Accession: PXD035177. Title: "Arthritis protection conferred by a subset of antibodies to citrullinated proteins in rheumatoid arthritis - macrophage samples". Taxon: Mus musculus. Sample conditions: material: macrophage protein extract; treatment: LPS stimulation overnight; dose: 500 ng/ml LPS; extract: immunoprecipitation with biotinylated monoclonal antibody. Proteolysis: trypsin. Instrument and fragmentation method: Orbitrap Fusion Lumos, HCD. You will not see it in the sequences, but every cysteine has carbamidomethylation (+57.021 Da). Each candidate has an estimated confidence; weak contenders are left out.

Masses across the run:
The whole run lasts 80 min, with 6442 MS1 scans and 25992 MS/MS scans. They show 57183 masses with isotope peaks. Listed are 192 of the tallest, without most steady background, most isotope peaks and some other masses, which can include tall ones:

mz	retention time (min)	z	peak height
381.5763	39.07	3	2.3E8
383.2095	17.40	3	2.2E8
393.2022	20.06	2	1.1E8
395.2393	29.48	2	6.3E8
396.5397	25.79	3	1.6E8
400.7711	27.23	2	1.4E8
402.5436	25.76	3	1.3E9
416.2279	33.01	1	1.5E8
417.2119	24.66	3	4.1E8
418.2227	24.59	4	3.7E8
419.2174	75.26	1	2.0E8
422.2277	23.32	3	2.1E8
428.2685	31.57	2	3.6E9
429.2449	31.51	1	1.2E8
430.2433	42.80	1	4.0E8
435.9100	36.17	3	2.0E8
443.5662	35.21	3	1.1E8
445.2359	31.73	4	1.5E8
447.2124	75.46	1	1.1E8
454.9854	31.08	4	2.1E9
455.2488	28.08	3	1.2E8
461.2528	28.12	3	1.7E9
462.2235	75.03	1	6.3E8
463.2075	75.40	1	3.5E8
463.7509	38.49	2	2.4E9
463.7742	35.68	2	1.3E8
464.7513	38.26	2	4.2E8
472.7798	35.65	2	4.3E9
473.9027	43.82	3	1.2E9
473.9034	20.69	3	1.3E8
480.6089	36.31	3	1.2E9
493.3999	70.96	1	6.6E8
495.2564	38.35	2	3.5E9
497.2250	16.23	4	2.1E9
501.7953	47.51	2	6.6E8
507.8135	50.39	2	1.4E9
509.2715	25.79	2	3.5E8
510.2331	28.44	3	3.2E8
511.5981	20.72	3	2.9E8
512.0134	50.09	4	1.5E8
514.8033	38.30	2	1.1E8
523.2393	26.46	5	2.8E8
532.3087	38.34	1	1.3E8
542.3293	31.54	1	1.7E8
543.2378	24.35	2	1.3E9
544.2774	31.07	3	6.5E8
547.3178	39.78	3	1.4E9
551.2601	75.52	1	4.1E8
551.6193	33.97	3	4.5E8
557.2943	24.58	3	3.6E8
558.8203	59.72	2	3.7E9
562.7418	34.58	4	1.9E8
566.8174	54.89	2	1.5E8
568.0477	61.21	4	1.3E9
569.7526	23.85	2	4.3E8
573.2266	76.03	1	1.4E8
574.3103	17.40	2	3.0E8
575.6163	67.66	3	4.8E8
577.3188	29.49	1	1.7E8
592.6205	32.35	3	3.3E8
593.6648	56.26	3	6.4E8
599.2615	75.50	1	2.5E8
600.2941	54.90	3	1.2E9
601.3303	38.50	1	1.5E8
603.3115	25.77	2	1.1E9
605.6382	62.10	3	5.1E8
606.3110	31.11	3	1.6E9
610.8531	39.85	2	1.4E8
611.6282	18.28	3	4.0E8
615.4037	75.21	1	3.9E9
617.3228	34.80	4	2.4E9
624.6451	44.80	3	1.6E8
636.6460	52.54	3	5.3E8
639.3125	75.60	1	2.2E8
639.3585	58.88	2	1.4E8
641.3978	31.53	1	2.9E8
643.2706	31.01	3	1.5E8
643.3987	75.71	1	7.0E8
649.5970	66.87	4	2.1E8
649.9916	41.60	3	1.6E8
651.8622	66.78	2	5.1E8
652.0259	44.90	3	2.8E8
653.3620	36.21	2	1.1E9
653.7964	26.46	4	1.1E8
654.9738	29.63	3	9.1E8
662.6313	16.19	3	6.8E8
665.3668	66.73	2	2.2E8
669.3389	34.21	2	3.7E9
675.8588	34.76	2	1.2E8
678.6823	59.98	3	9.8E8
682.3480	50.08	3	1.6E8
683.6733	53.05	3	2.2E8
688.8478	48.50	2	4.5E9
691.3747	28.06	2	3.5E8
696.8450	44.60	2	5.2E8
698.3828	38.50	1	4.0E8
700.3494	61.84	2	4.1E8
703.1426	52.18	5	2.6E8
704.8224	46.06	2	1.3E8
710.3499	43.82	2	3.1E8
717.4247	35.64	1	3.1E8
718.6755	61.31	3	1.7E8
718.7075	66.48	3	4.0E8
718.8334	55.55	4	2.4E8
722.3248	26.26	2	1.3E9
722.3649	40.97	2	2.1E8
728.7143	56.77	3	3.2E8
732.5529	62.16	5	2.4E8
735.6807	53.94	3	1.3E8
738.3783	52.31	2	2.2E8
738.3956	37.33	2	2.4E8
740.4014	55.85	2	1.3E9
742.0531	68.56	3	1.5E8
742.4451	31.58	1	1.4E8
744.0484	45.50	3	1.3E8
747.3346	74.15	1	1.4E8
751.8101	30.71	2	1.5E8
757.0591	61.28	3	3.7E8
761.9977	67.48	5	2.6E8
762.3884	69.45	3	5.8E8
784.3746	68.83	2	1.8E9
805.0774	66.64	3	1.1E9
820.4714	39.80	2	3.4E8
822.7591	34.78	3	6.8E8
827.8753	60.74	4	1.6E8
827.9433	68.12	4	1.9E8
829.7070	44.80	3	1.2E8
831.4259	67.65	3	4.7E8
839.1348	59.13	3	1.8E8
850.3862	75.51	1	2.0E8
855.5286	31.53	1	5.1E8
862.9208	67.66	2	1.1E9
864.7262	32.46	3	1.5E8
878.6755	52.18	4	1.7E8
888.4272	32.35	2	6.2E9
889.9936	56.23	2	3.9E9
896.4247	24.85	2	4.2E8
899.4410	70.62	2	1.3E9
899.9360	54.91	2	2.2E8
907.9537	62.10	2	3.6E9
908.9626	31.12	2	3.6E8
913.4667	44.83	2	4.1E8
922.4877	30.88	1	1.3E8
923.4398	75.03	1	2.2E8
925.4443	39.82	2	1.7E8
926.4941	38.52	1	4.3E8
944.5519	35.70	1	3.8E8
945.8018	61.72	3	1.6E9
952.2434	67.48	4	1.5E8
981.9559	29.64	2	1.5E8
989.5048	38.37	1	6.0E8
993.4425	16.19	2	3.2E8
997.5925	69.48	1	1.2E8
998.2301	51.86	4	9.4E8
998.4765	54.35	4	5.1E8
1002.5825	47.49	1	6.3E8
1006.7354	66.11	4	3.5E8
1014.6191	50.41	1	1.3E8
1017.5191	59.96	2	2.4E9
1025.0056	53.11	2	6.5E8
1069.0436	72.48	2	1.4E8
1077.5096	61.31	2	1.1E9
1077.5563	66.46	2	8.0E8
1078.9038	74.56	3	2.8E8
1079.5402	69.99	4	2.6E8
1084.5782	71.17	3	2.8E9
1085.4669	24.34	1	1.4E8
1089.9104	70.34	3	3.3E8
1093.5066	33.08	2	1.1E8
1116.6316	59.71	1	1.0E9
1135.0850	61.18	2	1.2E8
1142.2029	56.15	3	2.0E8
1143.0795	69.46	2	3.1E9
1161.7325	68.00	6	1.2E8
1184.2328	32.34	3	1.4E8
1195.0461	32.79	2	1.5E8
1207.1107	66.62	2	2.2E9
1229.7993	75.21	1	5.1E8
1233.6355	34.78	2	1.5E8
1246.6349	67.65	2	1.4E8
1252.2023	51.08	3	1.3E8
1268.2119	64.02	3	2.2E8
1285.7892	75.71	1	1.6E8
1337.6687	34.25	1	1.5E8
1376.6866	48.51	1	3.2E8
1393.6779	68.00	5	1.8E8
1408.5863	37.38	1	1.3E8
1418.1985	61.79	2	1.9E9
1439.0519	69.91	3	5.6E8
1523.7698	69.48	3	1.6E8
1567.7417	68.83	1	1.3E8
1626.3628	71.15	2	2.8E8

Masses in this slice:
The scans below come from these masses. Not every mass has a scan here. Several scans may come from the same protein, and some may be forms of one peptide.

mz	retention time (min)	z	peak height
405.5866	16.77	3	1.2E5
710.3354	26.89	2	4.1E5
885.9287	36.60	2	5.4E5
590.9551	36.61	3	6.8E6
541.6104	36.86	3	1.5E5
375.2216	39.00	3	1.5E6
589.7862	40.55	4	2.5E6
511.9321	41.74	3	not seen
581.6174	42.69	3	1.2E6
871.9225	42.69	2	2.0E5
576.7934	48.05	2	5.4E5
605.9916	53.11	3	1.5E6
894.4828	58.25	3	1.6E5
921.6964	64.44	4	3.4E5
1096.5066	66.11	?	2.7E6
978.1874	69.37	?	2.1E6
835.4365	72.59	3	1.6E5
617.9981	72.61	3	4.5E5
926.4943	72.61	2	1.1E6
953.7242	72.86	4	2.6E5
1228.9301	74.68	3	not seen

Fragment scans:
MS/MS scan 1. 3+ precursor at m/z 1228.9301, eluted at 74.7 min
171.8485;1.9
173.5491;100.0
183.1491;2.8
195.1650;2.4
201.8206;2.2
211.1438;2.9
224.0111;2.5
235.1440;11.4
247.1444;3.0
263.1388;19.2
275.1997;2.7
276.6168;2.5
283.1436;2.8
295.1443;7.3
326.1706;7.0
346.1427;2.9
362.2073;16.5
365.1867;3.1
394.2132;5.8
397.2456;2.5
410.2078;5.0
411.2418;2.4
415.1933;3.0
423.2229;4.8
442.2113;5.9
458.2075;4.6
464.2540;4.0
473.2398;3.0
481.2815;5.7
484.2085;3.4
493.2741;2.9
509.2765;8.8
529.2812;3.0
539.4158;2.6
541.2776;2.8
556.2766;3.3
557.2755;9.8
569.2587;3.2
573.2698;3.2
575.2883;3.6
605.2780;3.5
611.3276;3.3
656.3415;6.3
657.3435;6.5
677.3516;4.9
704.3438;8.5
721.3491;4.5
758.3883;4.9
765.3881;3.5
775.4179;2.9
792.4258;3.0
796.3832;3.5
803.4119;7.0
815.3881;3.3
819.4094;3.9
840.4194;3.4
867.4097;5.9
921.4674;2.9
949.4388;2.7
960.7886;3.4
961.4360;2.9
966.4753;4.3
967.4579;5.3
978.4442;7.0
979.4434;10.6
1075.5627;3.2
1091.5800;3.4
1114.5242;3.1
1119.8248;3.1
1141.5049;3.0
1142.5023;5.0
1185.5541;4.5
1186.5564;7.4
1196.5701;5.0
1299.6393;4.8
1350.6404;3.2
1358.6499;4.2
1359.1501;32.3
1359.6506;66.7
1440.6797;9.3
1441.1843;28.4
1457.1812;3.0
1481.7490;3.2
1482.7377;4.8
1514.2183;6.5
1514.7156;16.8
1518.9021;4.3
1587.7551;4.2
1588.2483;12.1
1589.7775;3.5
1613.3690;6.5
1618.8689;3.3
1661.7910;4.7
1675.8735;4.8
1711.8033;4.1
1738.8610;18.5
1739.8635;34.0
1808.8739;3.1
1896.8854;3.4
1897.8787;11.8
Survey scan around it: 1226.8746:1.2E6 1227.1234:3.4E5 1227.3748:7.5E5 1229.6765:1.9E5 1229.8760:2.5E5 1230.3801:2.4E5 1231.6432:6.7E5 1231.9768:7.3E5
Match: YVVFFFYPLDFTFVCPTEIIAFSDRADEFK selected as M+1
Estimated confidence: highly likely, 90%
Competing matches: n/a
Source protein: Peroxiredoxin-1 (Prdx1, P35700)
Peak annotations: 235.1440: a2, 263.1388: b2, 326.1706: int. PLD, 362.2073: b3, 394.2132: int. VFF, 423.2229: y3, 442.2113: int. FFF, 458.2075: int. FFY, 473.2398: int. PLDF, 481.2815: a4, 509.2765: b4, 541.2776: int. VFFF, 605.2780: int. FFFY, 656.3415: b5, 657.3435: b5 iso1, 765.3881: y6, 775.4179: a6, 803.4119: b6, 949.4388: y8-H2O, 966.4753: b7, 967.4579: y8, 1114.5242: y9, 1185.5541: y10, 1186.5564: y10 iso1, 1350.6404: y23-H2O++, 1359.6506: y23++, 1441.1843: y24++, 1514.7156: y25++, 1588.2483: y26++, 1661.7910: y27++, 1738.8610: y15, 1739.8635: y15 iso1

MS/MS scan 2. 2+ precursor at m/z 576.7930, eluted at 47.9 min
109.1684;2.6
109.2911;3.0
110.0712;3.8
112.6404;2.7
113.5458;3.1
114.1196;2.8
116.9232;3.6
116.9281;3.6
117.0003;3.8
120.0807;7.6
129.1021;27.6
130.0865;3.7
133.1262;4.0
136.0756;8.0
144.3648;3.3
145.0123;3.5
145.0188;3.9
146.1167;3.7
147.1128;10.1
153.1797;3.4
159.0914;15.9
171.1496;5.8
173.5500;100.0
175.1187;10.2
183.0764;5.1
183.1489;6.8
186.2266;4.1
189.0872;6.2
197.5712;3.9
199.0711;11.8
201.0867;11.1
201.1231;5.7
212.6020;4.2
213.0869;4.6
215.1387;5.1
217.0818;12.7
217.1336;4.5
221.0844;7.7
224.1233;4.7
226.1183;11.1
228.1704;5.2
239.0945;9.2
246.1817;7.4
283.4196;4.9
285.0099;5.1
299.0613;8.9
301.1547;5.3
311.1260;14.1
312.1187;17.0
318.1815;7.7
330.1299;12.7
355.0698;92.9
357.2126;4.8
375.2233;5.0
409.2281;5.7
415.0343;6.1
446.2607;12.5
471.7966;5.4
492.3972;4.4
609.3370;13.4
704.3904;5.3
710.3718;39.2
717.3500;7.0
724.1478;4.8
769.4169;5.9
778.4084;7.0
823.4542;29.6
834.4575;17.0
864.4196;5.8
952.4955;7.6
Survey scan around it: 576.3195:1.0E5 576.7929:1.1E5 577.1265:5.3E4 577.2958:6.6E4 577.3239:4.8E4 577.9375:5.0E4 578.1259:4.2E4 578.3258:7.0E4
Match: [Acetyl]-ASEITYAEVK
Estimated confidence: almost certain, 99%
Competing matches: n/a
Source protein: C-type lectin domain family 4 member A (Clec4a, Q9QZ15)
Peak annotations: 129.1021: y1-H2O, 130.0865: y1-NH3, 136.0756: imm. Y, 147.1128: y1, 183.0764: b2-H2O, 201.0867: b2, 228.1704: y2-H2O, 246.1817: y2, 312.1187: b3-H2O, 330.1299: b3, 357.2126: y3-H2O, 375.2233: y3, 446.2607: y4, 710.3718: y6, 823.4542: y7, 952.4955: y8

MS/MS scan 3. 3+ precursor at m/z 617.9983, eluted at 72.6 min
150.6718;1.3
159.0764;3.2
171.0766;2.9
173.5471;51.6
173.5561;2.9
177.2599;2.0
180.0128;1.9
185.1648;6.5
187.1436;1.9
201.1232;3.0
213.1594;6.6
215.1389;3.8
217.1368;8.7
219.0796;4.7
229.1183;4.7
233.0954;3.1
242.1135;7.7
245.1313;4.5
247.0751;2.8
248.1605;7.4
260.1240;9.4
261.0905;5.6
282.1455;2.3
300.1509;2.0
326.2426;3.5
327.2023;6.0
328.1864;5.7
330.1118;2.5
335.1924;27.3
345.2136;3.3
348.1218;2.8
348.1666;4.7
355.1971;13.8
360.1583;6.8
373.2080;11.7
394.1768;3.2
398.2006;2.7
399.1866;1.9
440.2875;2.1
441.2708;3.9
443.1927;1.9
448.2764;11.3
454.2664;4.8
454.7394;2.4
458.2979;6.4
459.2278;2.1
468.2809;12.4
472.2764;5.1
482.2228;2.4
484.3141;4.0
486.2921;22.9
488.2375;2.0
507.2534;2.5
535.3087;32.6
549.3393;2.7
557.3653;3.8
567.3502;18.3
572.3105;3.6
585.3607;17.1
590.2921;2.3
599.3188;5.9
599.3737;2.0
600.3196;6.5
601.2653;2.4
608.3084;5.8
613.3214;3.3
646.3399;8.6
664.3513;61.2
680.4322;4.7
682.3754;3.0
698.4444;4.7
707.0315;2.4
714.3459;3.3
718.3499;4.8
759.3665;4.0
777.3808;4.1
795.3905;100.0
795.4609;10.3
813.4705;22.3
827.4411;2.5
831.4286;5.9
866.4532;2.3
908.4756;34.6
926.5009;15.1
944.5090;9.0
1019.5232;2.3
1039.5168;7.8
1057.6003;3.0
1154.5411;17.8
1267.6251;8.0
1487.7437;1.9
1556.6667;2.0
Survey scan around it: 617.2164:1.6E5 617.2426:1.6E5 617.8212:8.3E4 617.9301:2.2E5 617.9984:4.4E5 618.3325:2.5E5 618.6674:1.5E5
Match: TGTIIVIDMLMESISTK
Estimated confidence: almost certain, 99%
Competing matches: n/a
Source protein: Tyrosine-protein phosphatase non-receptor type 6 (Ptpn6, P29351)
Peak annotations: 159.0764: b2, 185.1648: int. IV-CO, 187.1436: int. TI-CO, 201.1232: int. SI, 213.1594: int. IV, 215.1389: int. TI, 217.1368: int. ML-CO, 219.0796: int. DM-CO, 229.1183: int. ID, 233.0954: int. ME-CO, 242.1135: b3-H2O, 245.1313: int. ML, 247.0751: int. DM, 248.1605: y2, 260.1240: b3, 261.0905: int. ME, 326.2426: int. IIV, 328.1864: int. VID, 330.1118: int. MES-H2O, 335.1924: y3, 345.2136: a4, 348.1218: int. MES, 355.1971: b4-H2O, 360.1583: int. IDM, 373.2080: b4, 398.2006: y7++, 441.2708: int. IVID, 448.2764: y4, 454.7394: y8++, 458.2979: a5, 459.2278: int. VIDM, 468.2809: b5-H2O, 486.2921: b5, 535.3087: y5, 557.3653: a6, 567.3502: b6-H2O, 585.3607: b6, 646.3399: y6-H2O, 664.3513: y6, 680.4322: b7-H2O, 698.4444: b7, 777.3808: y7-H2O, 795.3905: y7, 795.4609: b8-H2O, 813.4705: b8, 908.4756: y8, 926.5009: b9-H2O, 944.5090: b9, 1039.5168: y9, 1057.6003: b10, 1154.5411: y10, 1267.6251: y11

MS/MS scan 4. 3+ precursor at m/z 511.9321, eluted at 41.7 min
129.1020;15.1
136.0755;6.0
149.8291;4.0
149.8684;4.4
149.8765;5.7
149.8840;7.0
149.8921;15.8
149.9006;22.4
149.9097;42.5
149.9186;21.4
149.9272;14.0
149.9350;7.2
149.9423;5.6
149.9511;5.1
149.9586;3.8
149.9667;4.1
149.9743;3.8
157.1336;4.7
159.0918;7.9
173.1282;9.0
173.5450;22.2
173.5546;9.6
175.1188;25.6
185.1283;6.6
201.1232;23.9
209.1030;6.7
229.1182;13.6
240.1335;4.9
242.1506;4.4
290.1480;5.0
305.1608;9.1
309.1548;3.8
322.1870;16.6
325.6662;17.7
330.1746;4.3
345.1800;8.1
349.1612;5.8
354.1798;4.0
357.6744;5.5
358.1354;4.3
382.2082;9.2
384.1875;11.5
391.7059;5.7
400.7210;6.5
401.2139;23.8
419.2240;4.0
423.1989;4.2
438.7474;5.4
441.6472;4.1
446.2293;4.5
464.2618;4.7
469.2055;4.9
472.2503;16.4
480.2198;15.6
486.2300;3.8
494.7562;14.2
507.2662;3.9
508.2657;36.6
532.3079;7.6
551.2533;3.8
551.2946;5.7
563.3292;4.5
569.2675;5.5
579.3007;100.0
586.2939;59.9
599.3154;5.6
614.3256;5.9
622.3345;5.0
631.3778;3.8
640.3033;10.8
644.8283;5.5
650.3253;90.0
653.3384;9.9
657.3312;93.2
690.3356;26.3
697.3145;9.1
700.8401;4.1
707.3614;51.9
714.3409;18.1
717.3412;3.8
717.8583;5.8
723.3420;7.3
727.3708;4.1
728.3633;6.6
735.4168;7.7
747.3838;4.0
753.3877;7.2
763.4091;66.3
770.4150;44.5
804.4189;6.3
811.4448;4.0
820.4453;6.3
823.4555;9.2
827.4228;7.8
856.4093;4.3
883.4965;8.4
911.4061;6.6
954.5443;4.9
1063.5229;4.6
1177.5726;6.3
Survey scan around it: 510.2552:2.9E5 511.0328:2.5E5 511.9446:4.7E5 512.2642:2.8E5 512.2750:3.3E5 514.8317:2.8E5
Match: VEKNENLQAWFR
Estimated confidence: almost certain, 99%
Competing matches: n/a
Source protein: WASH complex subunit 5 (Washc5, Q8C2E7)
Peak annotations: 159.0918: imm. W, 175.1188: y1, 201.1232: a2, 229.1182: b2, 305.1608: y2-NH3, 322.1870: y2, 349.1612: b6-NH3++, 357.6744: b6++, 358.1354: int. NEN, 486.2300: int. KNEN, 508.2657: y3, 579.3007: y4, 644.8283: y10-NH3++, 653.3384: y10++, 690.3356: y5-NH3, 697.3145: b6-NH3, 707.3614: y5, 714.3409: b6, 717.8583: y11++, 820.4453: y6, 827.4228: b7, 1063.5229: y8, 1177.5726: y9
Probably co-isolated: NLHVVFTMNPSSEGLKDR (4+), giving 290.1480: y2, 464.2618: b4, 563.3292: b5, 804.4189: y7, 811.4448: b7

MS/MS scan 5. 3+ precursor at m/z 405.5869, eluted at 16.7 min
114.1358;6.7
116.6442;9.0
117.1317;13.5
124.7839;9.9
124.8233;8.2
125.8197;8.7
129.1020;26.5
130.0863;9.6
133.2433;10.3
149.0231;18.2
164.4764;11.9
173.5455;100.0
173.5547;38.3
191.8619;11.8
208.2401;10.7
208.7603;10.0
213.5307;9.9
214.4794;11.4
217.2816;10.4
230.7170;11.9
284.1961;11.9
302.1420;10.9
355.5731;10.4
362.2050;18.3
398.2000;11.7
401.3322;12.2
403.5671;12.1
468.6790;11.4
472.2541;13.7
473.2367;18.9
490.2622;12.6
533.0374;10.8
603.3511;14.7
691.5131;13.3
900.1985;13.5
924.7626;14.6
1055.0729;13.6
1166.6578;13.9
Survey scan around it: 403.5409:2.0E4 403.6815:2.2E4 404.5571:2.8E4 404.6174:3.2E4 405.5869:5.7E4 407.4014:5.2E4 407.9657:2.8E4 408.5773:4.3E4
Match: KKLEIIQSQK
Estimated confidence: highly likely, 90%
Competing matches: n/a
Source protein: Tyrosine-protein phosphatase non-receptor type 6 (Ptpn6, P29351)
Peak annotations: 129.1020: b2++, 130.0863: y1-NH3, 362.2050: y3, 472.2541: y4-H2O, 473.2367: y4-NH3, 490.2622: y4, 603.3511: y5

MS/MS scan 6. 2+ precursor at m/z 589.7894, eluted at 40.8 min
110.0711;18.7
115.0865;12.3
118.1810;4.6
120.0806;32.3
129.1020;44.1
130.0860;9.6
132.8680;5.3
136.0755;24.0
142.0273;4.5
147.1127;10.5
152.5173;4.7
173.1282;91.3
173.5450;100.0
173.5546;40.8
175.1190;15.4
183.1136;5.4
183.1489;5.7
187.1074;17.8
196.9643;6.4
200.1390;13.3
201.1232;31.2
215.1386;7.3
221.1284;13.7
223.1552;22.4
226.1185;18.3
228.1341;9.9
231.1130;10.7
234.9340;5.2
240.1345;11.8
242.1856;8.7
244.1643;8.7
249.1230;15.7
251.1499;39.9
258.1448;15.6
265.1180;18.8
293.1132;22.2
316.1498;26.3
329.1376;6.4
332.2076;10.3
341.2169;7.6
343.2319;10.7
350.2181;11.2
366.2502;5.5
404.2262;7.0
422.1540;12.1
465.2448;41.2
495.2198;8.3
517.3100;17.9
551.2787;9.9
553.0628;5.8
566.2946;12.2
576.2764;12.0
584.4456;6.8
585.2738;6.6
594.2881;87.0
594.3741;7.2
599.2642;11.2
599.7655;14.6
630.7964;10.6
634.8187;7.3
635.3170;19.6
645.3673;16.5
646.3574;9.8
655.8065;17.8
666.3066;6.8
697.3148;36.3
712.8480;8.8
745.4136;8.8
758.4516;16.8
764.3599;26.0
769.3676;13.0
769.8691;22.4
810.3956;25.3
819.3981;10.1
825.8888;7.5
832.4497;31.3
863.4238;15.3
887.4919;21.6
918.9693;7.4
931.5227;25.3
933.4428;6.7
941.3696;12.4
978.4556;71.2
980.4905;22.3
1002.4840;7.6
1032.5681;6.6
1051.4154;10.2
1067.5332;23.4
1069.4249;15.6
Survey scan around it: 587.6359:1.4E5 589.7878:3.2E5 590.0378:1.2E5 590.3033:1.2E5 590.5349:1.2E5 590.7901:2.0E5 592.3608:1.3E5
Match: SIDVETEVMR
Estimated confidence: almost certain, 98%
Competing matches: n/a
Source protein: Rho GTPase-activating protein 30 (Arhgap30, Q640N3)
Peak annotations: 173.1282: a2, 175.1190: y1, 183.1136: b2-H2O, 201.1232: b2, 316.1498: b3, 635.3170: y5, 764.3599: y6, 863.4238: y7, 978.4556: y8

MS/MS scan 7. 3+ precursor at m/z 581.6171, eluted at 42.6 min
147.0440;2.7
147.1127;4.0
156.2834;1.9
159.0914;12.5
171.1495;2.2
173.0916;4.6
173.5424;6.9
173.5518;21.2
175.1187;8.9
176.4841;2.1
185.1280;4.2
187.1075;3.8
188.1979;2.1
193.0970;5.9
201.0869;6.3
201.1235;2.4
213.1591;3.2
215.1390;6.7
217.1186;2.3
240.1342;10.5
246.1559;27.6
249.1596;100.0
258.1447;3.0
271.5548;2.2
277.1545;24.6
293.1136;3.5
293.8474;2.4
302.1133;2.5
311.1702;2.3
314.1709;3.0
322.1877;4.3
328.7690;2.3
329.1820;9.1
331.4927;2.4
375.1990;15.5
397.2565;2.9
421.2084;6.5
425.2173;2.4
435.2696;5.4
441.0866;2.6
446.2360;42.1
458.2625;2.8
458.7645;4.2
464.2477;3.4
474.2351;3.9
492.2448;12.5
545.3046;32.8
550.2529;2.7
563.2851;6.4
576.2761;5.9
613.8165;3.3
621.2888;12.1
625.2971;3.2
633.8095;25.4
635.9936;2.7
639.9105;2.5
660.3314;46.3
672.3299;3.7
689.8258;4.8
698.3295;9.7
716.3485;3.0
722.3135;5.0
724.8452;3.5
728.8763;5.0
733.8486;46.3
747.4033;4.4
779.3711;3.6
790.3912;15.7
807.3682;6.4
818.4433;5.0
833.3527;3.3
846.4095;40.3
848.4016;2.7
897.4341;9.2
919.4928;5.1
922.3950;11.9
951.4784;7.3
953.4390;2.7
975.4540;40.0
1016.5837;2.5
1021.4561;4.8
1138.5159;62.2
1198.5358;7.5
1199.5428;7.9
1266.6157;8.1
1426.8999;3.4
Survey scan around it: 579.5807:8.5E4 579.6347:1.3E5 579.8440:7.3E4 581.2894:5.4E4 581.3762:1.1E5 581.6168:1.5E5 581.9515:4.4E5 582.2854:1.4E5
Match: YLAEKYEWDVAEAR
Estimated confidence: almost certain, 99%
Competing matches: n/a
Source protein: Elongation factor 2 (Eef2, P58252)
Peak annotations: 159.0914: imm. W, 173.0916: int. AE-CO, 175.1187: y1, 185.1280: int. LA, 201.0869: int. AE, 240.1342: int. EK-H2O, 246.1559: y2, 249.1596: a2, 258.1447: int. EK, 277.1545: b2, 293.1136: int. YE, 302.1133: int. WD, 311.1702: int. AEK-H2O, 314.1709: int. LAE, 329.1820: int. AEK, 375.1990: y3, 421.2084: int. EKY, 446.2360: y4, 492.2448: int. AEKY, 545.3046: y5, 550.2529: int. EKYE, 625.2971: y10-NH3++, 633.8095: y10++, 660.3314: y6, 698.3295: y11++, 724.8452: y12-H2O++, 733.8486: y12++, 790.3912: y13++, 846.4095: y7, 897.4341: b7, 975.4540: y8, 1138.5159: y9, 1198.5358: b9, 1199.5428: b9 iso1, 1266.6157: y10

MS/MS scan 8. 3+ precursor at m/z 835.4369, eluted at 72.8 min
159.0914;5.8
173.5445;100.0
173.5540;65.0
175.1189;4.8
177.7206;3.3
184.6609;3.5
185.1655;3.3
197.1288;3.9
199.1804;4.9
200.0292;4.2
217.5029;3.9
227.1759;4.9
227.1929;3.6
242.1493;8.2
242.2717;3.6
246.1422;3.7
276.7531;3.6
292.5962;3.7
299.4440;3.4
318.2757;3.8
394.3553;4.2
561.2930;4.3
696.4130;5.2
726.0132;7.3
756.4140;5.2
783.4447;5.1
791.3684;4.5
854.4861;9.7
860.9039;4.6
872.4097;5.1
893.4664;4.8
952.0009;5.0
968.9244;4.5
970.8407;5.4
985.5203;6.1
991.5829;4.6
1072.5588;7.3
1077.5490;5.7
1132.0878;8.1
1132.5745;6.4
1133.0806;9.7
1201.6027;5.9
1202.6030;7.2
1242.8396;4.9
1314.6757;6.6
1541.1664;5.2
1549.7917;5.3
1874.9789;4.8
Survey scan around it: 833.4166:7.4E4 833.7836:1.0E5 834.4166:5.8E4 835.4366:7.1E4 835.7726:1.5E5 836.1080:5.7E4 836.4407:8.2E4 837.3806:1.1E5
Match: LQSCLQILSFLESMASGTLHLR
Estimated confidence: highly likely, 90%
Competing matches: n/a
Source protein: WD repeat- and FYVE domain-containing protein 4 (Wdfy4, E9Q2M9)
Peak annotations: 175.1189: y1, 242.1493: b2, 696.4130: y6, 783.4447: y7, 854.4861: y8, 952.0009: y17++, 985.5203: y9, 1072.5588: y10, 1132.0878: y20++, 1201.6027: y11, 1202.6030: y11 iso1, 1314.6757: y12

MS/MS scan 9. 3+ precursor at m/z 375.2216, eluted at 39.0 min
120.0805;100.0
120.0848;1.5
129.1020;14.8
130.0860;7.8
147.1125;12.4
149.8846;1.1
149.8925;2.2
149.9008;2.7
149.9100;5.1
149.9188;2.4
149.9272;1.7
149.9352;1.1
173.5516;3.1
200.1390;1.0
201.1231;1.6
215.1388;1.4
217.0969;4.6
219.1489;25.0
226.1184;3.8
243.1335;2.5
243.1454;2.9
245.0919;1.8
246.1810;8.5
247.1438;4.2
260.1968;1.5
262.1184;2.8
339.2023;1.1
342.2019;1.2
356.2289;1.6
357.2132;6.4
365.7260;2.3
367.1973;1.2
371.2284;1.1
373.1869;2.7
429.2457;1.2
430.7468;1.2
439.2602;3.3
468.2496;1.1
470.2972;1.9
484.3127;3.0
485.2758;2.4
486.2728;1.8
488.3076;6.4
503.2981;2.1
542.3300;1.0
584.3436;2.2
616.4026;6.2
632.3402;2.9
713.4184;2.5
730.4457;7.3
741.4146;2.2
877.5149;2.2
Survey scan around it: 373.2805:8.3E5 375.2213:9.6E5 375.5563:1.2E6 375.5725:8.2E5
Match: FVFNKIEVK
Estimated confidence: almost certain, 99%
Competing matches: n/a
Source protein: Interleukin-1 beta (Il1b, P10749)
Peak annotations: 120.0805: imm. F, 129.1020: y1-H2O, 130.0860: y1-NH3, 147.1125: y1, 215.1388: int. IE-CO, 219.1489: a2, 243.1335: int. IE, 243.1454: int. NK, 246.1810: y2, 247.1438: b2, 262.1184: int. FN, 342.2019: int. IEV, 356.2289: int. NKI, 357.2132: y3-H2O, 365.7260: y6++, 371.2284: int. KIE, 430.7468: y7-NH3++, 439.2602: y7++, 470.2972: y4-H2O, 488.3076: y4, 503.2981: int. FNKI, 616.4026: y5, 713.4184: y6-NH3, 730.4457: y6, 877.5149: y7

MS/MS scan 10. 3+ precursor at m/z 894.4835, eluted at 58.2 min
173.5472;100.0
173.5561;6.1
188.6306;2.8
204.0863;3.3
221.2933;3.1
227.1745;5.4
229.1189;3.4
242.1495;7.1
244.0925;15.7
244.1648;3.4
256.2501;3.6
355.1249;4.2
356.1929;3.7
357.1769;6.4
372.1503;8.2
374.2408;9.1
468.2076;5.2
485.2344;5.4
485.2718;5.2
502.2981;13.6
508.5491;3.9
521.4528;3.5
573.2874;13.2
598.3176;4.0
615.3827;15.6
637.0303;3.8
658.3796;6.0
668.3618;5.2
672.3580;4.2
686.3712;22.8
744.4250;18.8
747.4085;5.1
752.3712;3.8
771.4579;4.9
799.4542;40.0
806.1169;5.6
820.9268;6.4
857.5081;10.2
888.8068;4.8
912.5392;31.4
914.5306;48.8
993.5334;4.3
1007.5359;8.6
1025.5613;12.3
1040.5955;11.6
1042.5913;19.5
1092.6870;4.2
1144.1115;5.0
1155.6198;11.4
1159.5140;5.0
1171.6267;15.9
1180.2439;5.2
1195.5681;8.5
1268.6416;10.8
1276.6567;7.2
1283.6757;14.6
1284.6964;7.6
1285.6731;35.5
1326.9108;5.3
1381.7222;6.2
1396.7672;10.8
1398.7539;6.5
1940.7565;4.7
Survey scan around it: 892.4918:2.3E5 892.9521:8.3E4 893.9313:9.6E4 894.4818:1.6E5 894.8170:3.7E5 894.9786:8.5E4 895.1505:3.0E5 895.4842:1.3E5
Match: KSEEVLLLQDQINEQGLEIQNLK
Estimated confidence: almost certain, 99%
Competing matches: n/a
Source protein: Golgb1 protein (Golgb1, B2RWW2)
Peak annotations: 227.1745: int. LL, 229.1189: int. EV, 242.1495: int. LQ, 244.0925: int. QD, 356.1929: int. QIN, 357.1769: int. LQD, 372.1503: int. QDQ, 374.2408: y3, 485.2344: int. LQDQ, 485.2718: y4-NH3, 502.2981: y4, 573.2874: b5, 615.3827: y5, 658.3796: a6, 668.3618: b6-H2O, 686.3712: b6, 744.4250: y6, 771.4579: a7, 799.4542: b7, 857.5081: y7, 888.8068: parent-NH3+++, 912.5392: b8, 914.5306: y8, 1025.5613: y9-NH3, 1040.5955: b9, 1042.5913: y9, 1155.6198: b10, 1171.6267: y10, 1268.6416: y11-NH3, 1283.6757: b11, 1285.6731: y11, 1381.7222: y12-NH3, 1396.7672: b12, 1398.7539: y12

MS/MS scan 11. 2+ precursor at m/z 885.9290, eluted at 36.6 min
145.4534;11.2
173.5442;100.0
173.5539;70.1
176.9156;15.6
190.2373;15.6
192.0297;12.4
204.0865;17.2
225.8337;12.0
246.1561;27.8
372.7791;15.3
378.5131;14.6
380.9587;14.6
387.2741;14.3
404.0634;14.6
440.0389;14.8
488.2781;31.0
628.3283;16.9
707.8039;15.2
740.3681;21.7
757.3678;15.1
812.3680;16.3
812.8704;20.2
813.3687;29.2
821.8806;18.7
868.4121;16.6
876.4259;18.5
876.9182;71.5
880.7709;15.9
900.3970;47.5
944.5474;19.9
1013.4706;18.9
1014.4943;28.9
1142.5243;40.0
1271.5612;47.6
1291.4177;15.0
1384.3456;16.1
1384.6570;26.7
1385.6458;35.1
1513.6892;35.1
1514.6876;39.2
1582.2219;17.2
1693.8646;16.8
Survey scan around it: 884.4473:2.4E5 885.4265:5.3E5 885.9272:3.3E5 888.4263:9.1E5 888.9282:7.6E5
Match: KQELEEICHDLEAR selected as M+1
Estimated confidence: highly likely, 90%
Competing matches: n/a
Source protein: Myosin-9 (Myh9, Q8VDD5)
Peak annotations: 246.1561: y2, 488.2781: y4, 628.3283: b5, 740.3681: y6, 757.3678: b6, 812.3680: y13-H2O++, 812.8704: y13-NH3++, 813.3687: y13-NH3++ iso1, 876.4259: parent-H2O++, 876.9182: parent-NH3++, 900.3970: y7, 1013.4706: y8, 1142.5243: y9, 1271.5612: y10, 1384.6570: y11, 1513.6892: y12, 1514.6876: y12 iso1

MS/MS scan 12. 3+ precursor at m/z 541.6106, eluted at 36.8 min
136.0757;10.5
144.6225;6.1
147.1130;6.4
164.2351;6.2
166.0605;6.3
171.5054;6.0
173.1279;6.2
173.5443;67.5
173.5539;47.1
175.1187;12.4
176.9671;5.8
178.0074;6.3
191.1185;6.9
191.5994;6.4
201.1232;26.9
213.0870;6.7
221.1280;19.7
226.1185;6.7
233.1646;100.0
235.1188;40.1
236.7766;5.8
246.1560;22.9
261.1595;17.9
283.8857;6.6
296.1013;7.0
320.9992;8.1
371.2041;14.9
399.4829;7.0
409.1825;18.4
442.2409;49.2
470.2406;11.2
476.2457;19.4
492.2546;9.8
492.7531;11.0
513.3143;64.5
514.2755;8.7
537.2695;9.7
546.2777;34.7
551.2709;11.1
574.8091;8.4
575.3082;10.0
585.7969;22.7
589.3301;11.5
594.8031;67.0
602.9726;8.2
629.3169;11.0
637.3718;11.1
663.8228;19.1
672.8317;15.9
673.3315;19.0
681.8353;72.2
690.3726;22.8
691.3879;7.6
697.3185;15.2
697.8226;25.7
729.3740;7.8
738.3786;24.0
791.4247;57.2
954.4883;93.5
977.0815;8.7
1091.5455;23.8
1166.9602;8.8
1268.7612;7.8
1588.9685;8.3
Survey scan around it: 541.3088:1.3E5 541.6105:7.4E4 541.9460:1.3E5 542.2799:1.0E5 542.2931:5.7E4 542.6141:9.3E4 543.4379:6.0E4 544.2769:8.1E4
Match: FLSSPHYTTLTEAR
Estimated confidence: almost certain, 99%
Competing matches: n/a
Source protein: Alpha-mannosidase 2 (Man2a1, P27046)
Peak annotations: 136.0757: imm. Y, 173.1279: int. LS-CO, 175.1187: y1, 201.1232: int. LS, 233.1646: a2, 235.1188: int. PH, 246.1560: y2, 261.1595: b2, 409.1825: int. SSPH, 476.2457: y4, 537.2695: y9-H2O++, 546.2777: y9++, 585.7969: y10-H2O++, 589.3301: y5, 594.8031: y10++, 629.3169: y11-H2O++, 672.8317: y12-H2O++, 673.3315: y12-H2O++ iso1, 681.8353: y12++, 690.3726: y6, 729.3740: y13-H2O++, 738.3786: y13++, 791.4247: y7, 954.4883: y8, 1091.5455: y9

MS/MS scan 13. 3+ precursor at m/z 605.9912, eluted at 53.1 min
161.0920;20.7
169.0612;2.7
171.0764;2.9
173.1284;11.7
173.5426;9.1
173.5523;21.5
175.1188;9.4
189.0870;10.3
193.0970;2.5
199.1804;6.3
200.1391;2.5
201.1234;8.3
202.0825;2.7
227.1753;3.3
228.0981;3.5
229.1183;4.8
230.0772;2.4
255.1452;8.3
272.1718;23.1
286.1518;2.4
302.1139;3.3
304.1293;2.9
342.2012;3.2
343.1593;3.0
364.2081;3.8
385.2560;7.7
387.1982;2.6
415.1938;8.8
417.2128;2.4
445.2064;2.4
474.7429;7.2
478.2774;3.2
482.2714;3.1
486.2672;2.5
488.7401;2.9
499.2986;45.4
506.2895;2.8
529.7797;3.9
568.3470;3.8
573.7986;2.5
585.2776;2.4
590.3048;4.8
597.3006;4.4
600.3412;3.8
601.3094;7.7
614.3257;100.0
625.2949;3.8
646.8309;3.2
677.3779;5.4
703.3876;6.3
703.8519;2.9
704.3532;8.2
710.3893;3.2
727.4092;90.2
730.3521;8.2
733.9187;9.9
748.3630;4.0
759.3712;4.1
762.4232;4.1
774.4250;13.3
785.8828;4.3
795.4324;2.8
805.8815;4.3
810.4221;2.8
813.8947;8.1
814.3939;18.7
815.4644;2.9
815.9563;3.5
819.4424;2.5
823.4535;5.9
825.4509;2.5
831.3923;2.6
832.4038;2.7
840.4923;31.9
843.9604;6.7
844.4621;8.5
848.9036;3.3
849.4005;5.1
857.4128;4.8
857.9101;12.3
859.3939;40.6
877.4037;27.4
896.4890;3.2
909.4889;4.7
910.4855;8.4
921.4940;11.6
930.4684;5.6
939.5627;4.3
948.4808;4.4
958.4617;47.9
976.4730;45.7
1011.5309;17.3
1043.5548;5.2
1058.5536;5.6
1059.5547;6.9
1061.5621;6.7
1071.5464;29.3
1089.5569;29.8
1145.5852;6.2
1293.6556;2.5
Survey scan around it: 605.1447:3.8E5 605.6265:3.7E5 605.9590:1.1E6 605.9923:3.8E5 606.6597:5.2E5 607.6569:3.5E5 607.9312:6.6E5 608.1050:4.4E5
Match: EGYLREEVLLDNIPR
Estimated confidence: almost certain, 99%
Competing matches: n/a
Source protein: WASH complex subunit 5 (Washc5, Q8C2E7)
Peak annotations: 169.0612: b2-H2O, 175.1188: y1, 199.1804: int. LL-CO, 201.1234: int. EV-CO, 202.0825: int. DN-CO, 227.1753: int. LL, 229.1183: int. EV, 230.0772: int. DN, 255.1452: y2-NH3, 272.1718: y2, 286.1518: int. RE, 342.2012: int. EVL, 343.1593: int. LDN, 364.2081: y6++, 385.2560: y3, 415.1938: int. REE, 445.2064: b4-H2O, 482.2714: y4-NH3, 488.7401: b8++, 499.2986: y4, 597.3006: y5-NH3, 601.3094: b5-H2O, 614.3257: y5, 677.3779: y11++, 710.3893: y6-NH3, 727.4092: y6, 730.3521: b6-H2O, 733.9187: y12++, 748.3630: b6, 840.4923: y7, 843.9604: y14++, 844.4621: y14++ iso1, 859.3939: b7-H2O, 877.4037: b7, 939.5627: y8, 948.4808: a8, 958.4617: b8-H2O, 976.4730: b8, 1061.5621: a9, 1071.5464: b9-H2O, 1089.5569: b9

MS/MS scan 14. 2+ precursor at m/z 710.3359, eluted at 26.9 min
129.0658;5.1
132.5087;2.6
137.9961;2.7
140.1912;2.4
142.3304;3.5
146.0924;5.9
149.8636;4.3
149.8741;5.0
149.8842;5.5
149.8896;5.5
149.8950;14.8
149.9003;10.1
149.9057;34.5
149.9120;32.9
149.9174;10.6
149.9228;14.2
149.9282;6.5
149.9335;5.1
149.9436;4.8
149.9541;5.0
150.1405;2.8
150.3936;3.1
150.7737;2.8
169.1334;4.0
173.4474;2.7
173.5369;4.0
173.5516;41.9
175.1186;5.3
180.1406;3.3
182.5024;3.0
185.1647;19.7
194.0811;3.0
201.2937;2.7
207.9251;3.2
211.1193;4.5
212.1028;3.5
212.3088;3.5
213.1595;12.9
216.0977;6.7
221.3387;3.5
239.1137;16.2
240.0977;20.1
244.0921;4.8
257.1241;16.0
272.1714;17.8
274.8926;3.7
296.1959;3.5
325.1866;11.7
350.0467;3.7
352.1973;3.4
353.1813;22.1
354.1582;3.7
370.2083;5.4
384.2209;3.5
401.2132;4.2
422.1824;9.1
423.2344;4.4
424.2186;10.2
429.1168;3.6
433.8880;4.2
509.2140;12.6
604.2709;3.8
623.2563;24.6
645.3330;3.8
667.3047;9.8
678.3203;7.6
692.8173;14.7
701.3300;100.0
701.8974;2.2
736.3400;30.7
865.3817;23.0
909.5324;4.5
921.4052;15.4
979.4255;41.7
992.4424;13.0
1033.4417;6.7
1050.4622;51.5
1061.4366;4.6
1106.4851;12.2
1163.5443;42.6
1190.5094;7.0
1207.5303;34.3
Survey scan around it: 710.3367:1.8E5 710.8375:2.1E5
Match: QQIANELNSSCR
Estimated confidence: almost certain, 99%
Competing matches: n/a
Source protein: WASH complex subunit 5 (Washc5, Q8C2E7)
Peak annotations: 175.1186: y1, 216.0977: int. NE-CO, 239.1137: b2-H2O, 240.0977: b2-NH3, 244.0921: int. NE, 257.1241: b2, 352.1973: b3-H2O, 353.1813: b3-NH3, 370.2083: b3, 422.1824: y3, 423.2344: b4-H2O, 424.2186: b4-NH3, 509.2140: y4, 623.2563: y5, 667.3047: b6-NH3, 701.3300: parent-H2O++, 736.3400: y6, 865.3817: y7, 979.4255: y8, 1033.4417: y9-NH3, 1050.4622: y9, 1163.5443: y10
Probably co-isolated: VITNANENYEPR (2+), giving 213.1595: b2, 272.1714: y2, 401.2132: y3, 678.3203: y5, 921.4052: y7, 992.4424: y8, 1106.4851: y9, 1207.5303: y10

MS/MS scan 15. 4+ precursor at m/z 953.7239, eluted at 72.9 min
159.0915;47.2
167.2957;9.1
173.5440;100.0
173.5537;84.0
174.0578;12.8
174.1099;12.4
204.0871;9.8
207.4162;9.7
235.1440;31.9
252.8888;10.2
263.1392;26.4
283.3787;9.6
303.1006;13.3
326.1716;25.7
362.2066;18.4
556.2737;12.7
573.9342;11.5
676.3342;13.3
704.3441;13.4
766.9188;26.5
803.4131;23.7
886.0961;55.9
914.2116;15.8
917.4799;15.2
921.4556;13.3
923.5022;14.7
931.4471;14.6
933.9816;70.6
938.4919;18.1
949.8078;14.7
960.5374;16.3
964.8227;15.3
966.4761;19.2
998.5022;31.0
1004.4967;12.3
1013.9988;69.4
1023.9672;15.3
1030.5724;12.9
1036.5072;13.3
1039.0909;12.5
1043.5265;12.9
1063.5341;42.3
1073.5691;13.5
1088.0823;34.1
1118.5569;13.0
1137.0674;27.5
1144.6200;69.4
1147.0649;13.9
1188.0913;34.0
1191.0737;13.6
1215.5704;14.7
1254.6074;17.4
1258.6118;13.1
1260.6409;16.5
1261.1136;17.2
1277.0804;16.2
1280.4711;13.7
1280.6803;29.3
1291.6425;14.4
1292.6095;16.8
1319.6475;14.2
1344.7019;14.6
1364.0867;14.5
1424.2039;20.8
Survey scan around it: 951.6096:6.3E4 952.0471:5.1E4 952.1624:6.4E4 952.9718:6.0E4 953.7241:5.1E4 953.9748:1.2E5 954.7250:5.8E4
Match: YVVFFFYPLDFTFVCPTEIIAFSDRADEFKK
Estimated confidence: highly likely, 90%
Competing matches: n/a
Source protein: Peroxiredoxin-1 (Prdx1, P35700)
Peak annotations: 235.1440: a2, 263.1392: b2, 326.1716: int. PLD, 362.2066: b3, 676.3342: y17+++, 803.4131: b6, 933.9816: y16++, 966.4761: b7, 1013.9988: y17++, 1063.5341: b8, 1137.0674: y19++, 1291.6425: b10

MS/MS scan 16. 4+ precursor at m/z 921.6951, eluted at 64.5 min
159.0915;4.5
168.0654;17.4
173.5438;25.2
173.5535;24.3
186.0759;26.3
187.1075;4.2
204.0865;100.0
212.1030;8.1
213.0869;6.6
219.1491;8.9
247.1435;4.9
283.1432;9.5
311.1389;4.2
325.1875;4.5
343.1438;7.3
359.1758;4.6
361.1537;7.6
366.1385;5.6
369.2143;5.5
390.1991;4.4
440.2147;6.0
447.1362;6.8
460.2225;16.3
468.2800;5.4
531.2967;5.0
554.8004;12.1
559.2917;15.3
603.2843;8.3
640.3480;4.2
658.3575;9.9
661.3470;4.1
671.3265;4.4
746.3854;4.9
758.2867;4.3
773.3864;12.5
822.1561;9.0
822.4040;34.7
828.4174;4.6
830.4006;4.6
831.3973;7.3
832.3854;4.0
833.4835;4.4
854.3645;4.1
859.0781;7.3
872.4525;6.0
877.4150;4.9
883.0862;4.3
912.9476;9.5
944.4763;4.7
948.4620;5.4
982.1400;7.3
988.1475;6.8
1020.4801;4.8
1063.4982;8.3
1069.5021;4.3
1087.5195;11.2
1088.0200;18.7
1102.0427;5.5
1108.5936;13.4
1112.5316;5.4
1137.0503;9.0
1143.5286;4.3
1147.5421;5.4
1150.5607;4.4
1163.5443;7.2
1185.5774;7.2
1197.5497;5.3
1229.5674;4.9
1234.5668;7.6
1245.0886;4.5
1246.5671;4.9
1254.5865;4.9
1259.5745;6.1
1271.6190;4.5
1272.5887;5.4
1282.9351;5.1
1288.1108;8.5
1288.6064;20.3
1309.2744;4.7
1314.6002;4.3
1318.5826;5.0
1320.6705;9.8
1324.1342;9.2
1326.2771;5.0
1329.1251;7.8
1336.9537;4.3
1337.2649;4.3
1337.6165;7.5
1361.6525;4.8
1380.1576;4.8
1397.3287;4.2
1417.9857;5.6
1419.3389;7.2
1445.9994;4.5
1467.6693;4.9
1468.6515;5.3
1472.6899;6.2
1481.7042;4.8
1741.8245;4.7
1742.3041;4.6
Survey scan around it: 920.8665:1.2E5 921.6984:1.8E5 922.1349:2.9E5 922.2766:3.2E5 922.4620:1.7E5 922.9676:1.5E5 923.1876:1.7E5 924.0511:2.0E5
Match: FYSPNIMALASSQ[Deamidated]VGEDSLSHQPDPAIGVHLMDR
Estimated confidence: about even, 45%
Competing matches: FYSPNIMALASSQVGEDSLSHQPDPAIGVHLMDR selected as M+1 - less likely, 30%; FYSPNIMALASSQVGEDSLSHQ[Deamidated]PDPAIGVHLMDR - less likely, 5%
Source protein: GPI-anchor transamidase (Pigk, Q9CXY9), if the peptide is right
Peak annotations, assuming the first: 283.1432: a2, 311.1389: b2, 554.8004: y10++, 671.3265: y5, 822.4040: y31++++, 830.4006: y23+++, 883.0862: y25+++, 988.1475: y28+++, 1020.4801: b9-NH3, 1087.5195: y20++, 1088.0200: y20++ iso1, 1108.5936: y10, 1137.0503: y21++, 1245.0886: y23++, 1320.6705: y12, 1324.1342: y25++, 1472.6899: y28-H2O++, 1481.7042: y28++

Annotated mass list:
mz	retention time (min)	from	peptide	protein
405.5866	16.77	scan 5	KKLEIIQSQK	Ptpn6
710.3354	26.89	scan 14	QQIANELNSSCR	Washc5
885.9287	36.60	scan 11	KQELEEICHDLEAR selected as M+1	Myh9
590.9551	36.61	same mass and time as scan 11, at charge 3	KQELEEICHDLEAR selected as M+1	Myh9
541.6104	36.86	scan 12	FLSSPHYTTLTEAR	Man2a1
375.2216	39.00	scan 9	FVFNKIEVK	Il1b
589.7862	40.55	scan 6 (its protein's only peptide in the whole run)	SIDVETEVMR	Arhgap30 (rests on one peptide)
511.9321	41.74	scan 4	VEKNENLQAWFR	Washc5
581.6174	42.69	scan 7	YLAEKYEWDVAEAR	Eef2
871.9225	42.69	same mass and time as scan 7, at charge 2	YLAEKYEWDVAEAR	Eef2
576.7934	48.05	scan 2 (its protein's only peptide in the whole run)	[Acetyl]-ASEITYAEVK	Clec4a (rests on one peptide)
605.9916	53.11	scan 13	EGYLREEVLLDNIPR	Washc5
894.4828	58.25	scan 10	KSEEVLLLQDQINEQGLEIQNLK	Golgb1
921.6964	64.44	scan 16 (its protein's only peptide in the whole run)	FYSPNIMALASSQ[Deamidated]VGEDSLSHQPDPAIGVHLMDR (only a guess)	Pigk, if the peptide is right (rests on one peptide)
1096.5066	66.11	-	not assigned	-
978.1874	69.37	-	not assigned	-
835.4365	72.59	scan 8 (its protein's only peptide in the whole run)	LQSCLQILSFLESMASGTLHLR	Wdfy4 (rests on one peptide)
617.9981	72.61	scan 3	TGTIIVIDMLMESISTK	Ptpn6
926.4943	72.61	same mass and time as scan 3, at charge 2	TGTIIVIDMLMESISTK	Ptpn6
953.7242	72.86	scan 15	YVVFFFYPLDFTFVCPTEIIAFSDRADEFKK	Prdx1
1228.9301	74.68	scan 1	YVVFFFYPLDFTFVCPTEIIAFSDRADEFK selected as M+1	Prdx1

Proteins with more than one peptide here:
- Scans 1 and 15: 2 peptides of Peroxiredoxin-1 (Prdx1, P35700). These scans cover residues 38-68 of its 199 residues.
- Scans 3 and 5: 2 peptides of Tyrosine-protein phosphatase non-receptor type 6 (Ptpn6, P29351). These scans cover residues 460-476 and 521-530 of its 595 residues.
- Scans 4, 13 and 14: 3 peptides of WASH complex subunit 5 (Washc5, Q8C2E7). These scans cover residues 347-361, 466-477 and 959-970 of its 1159 residues.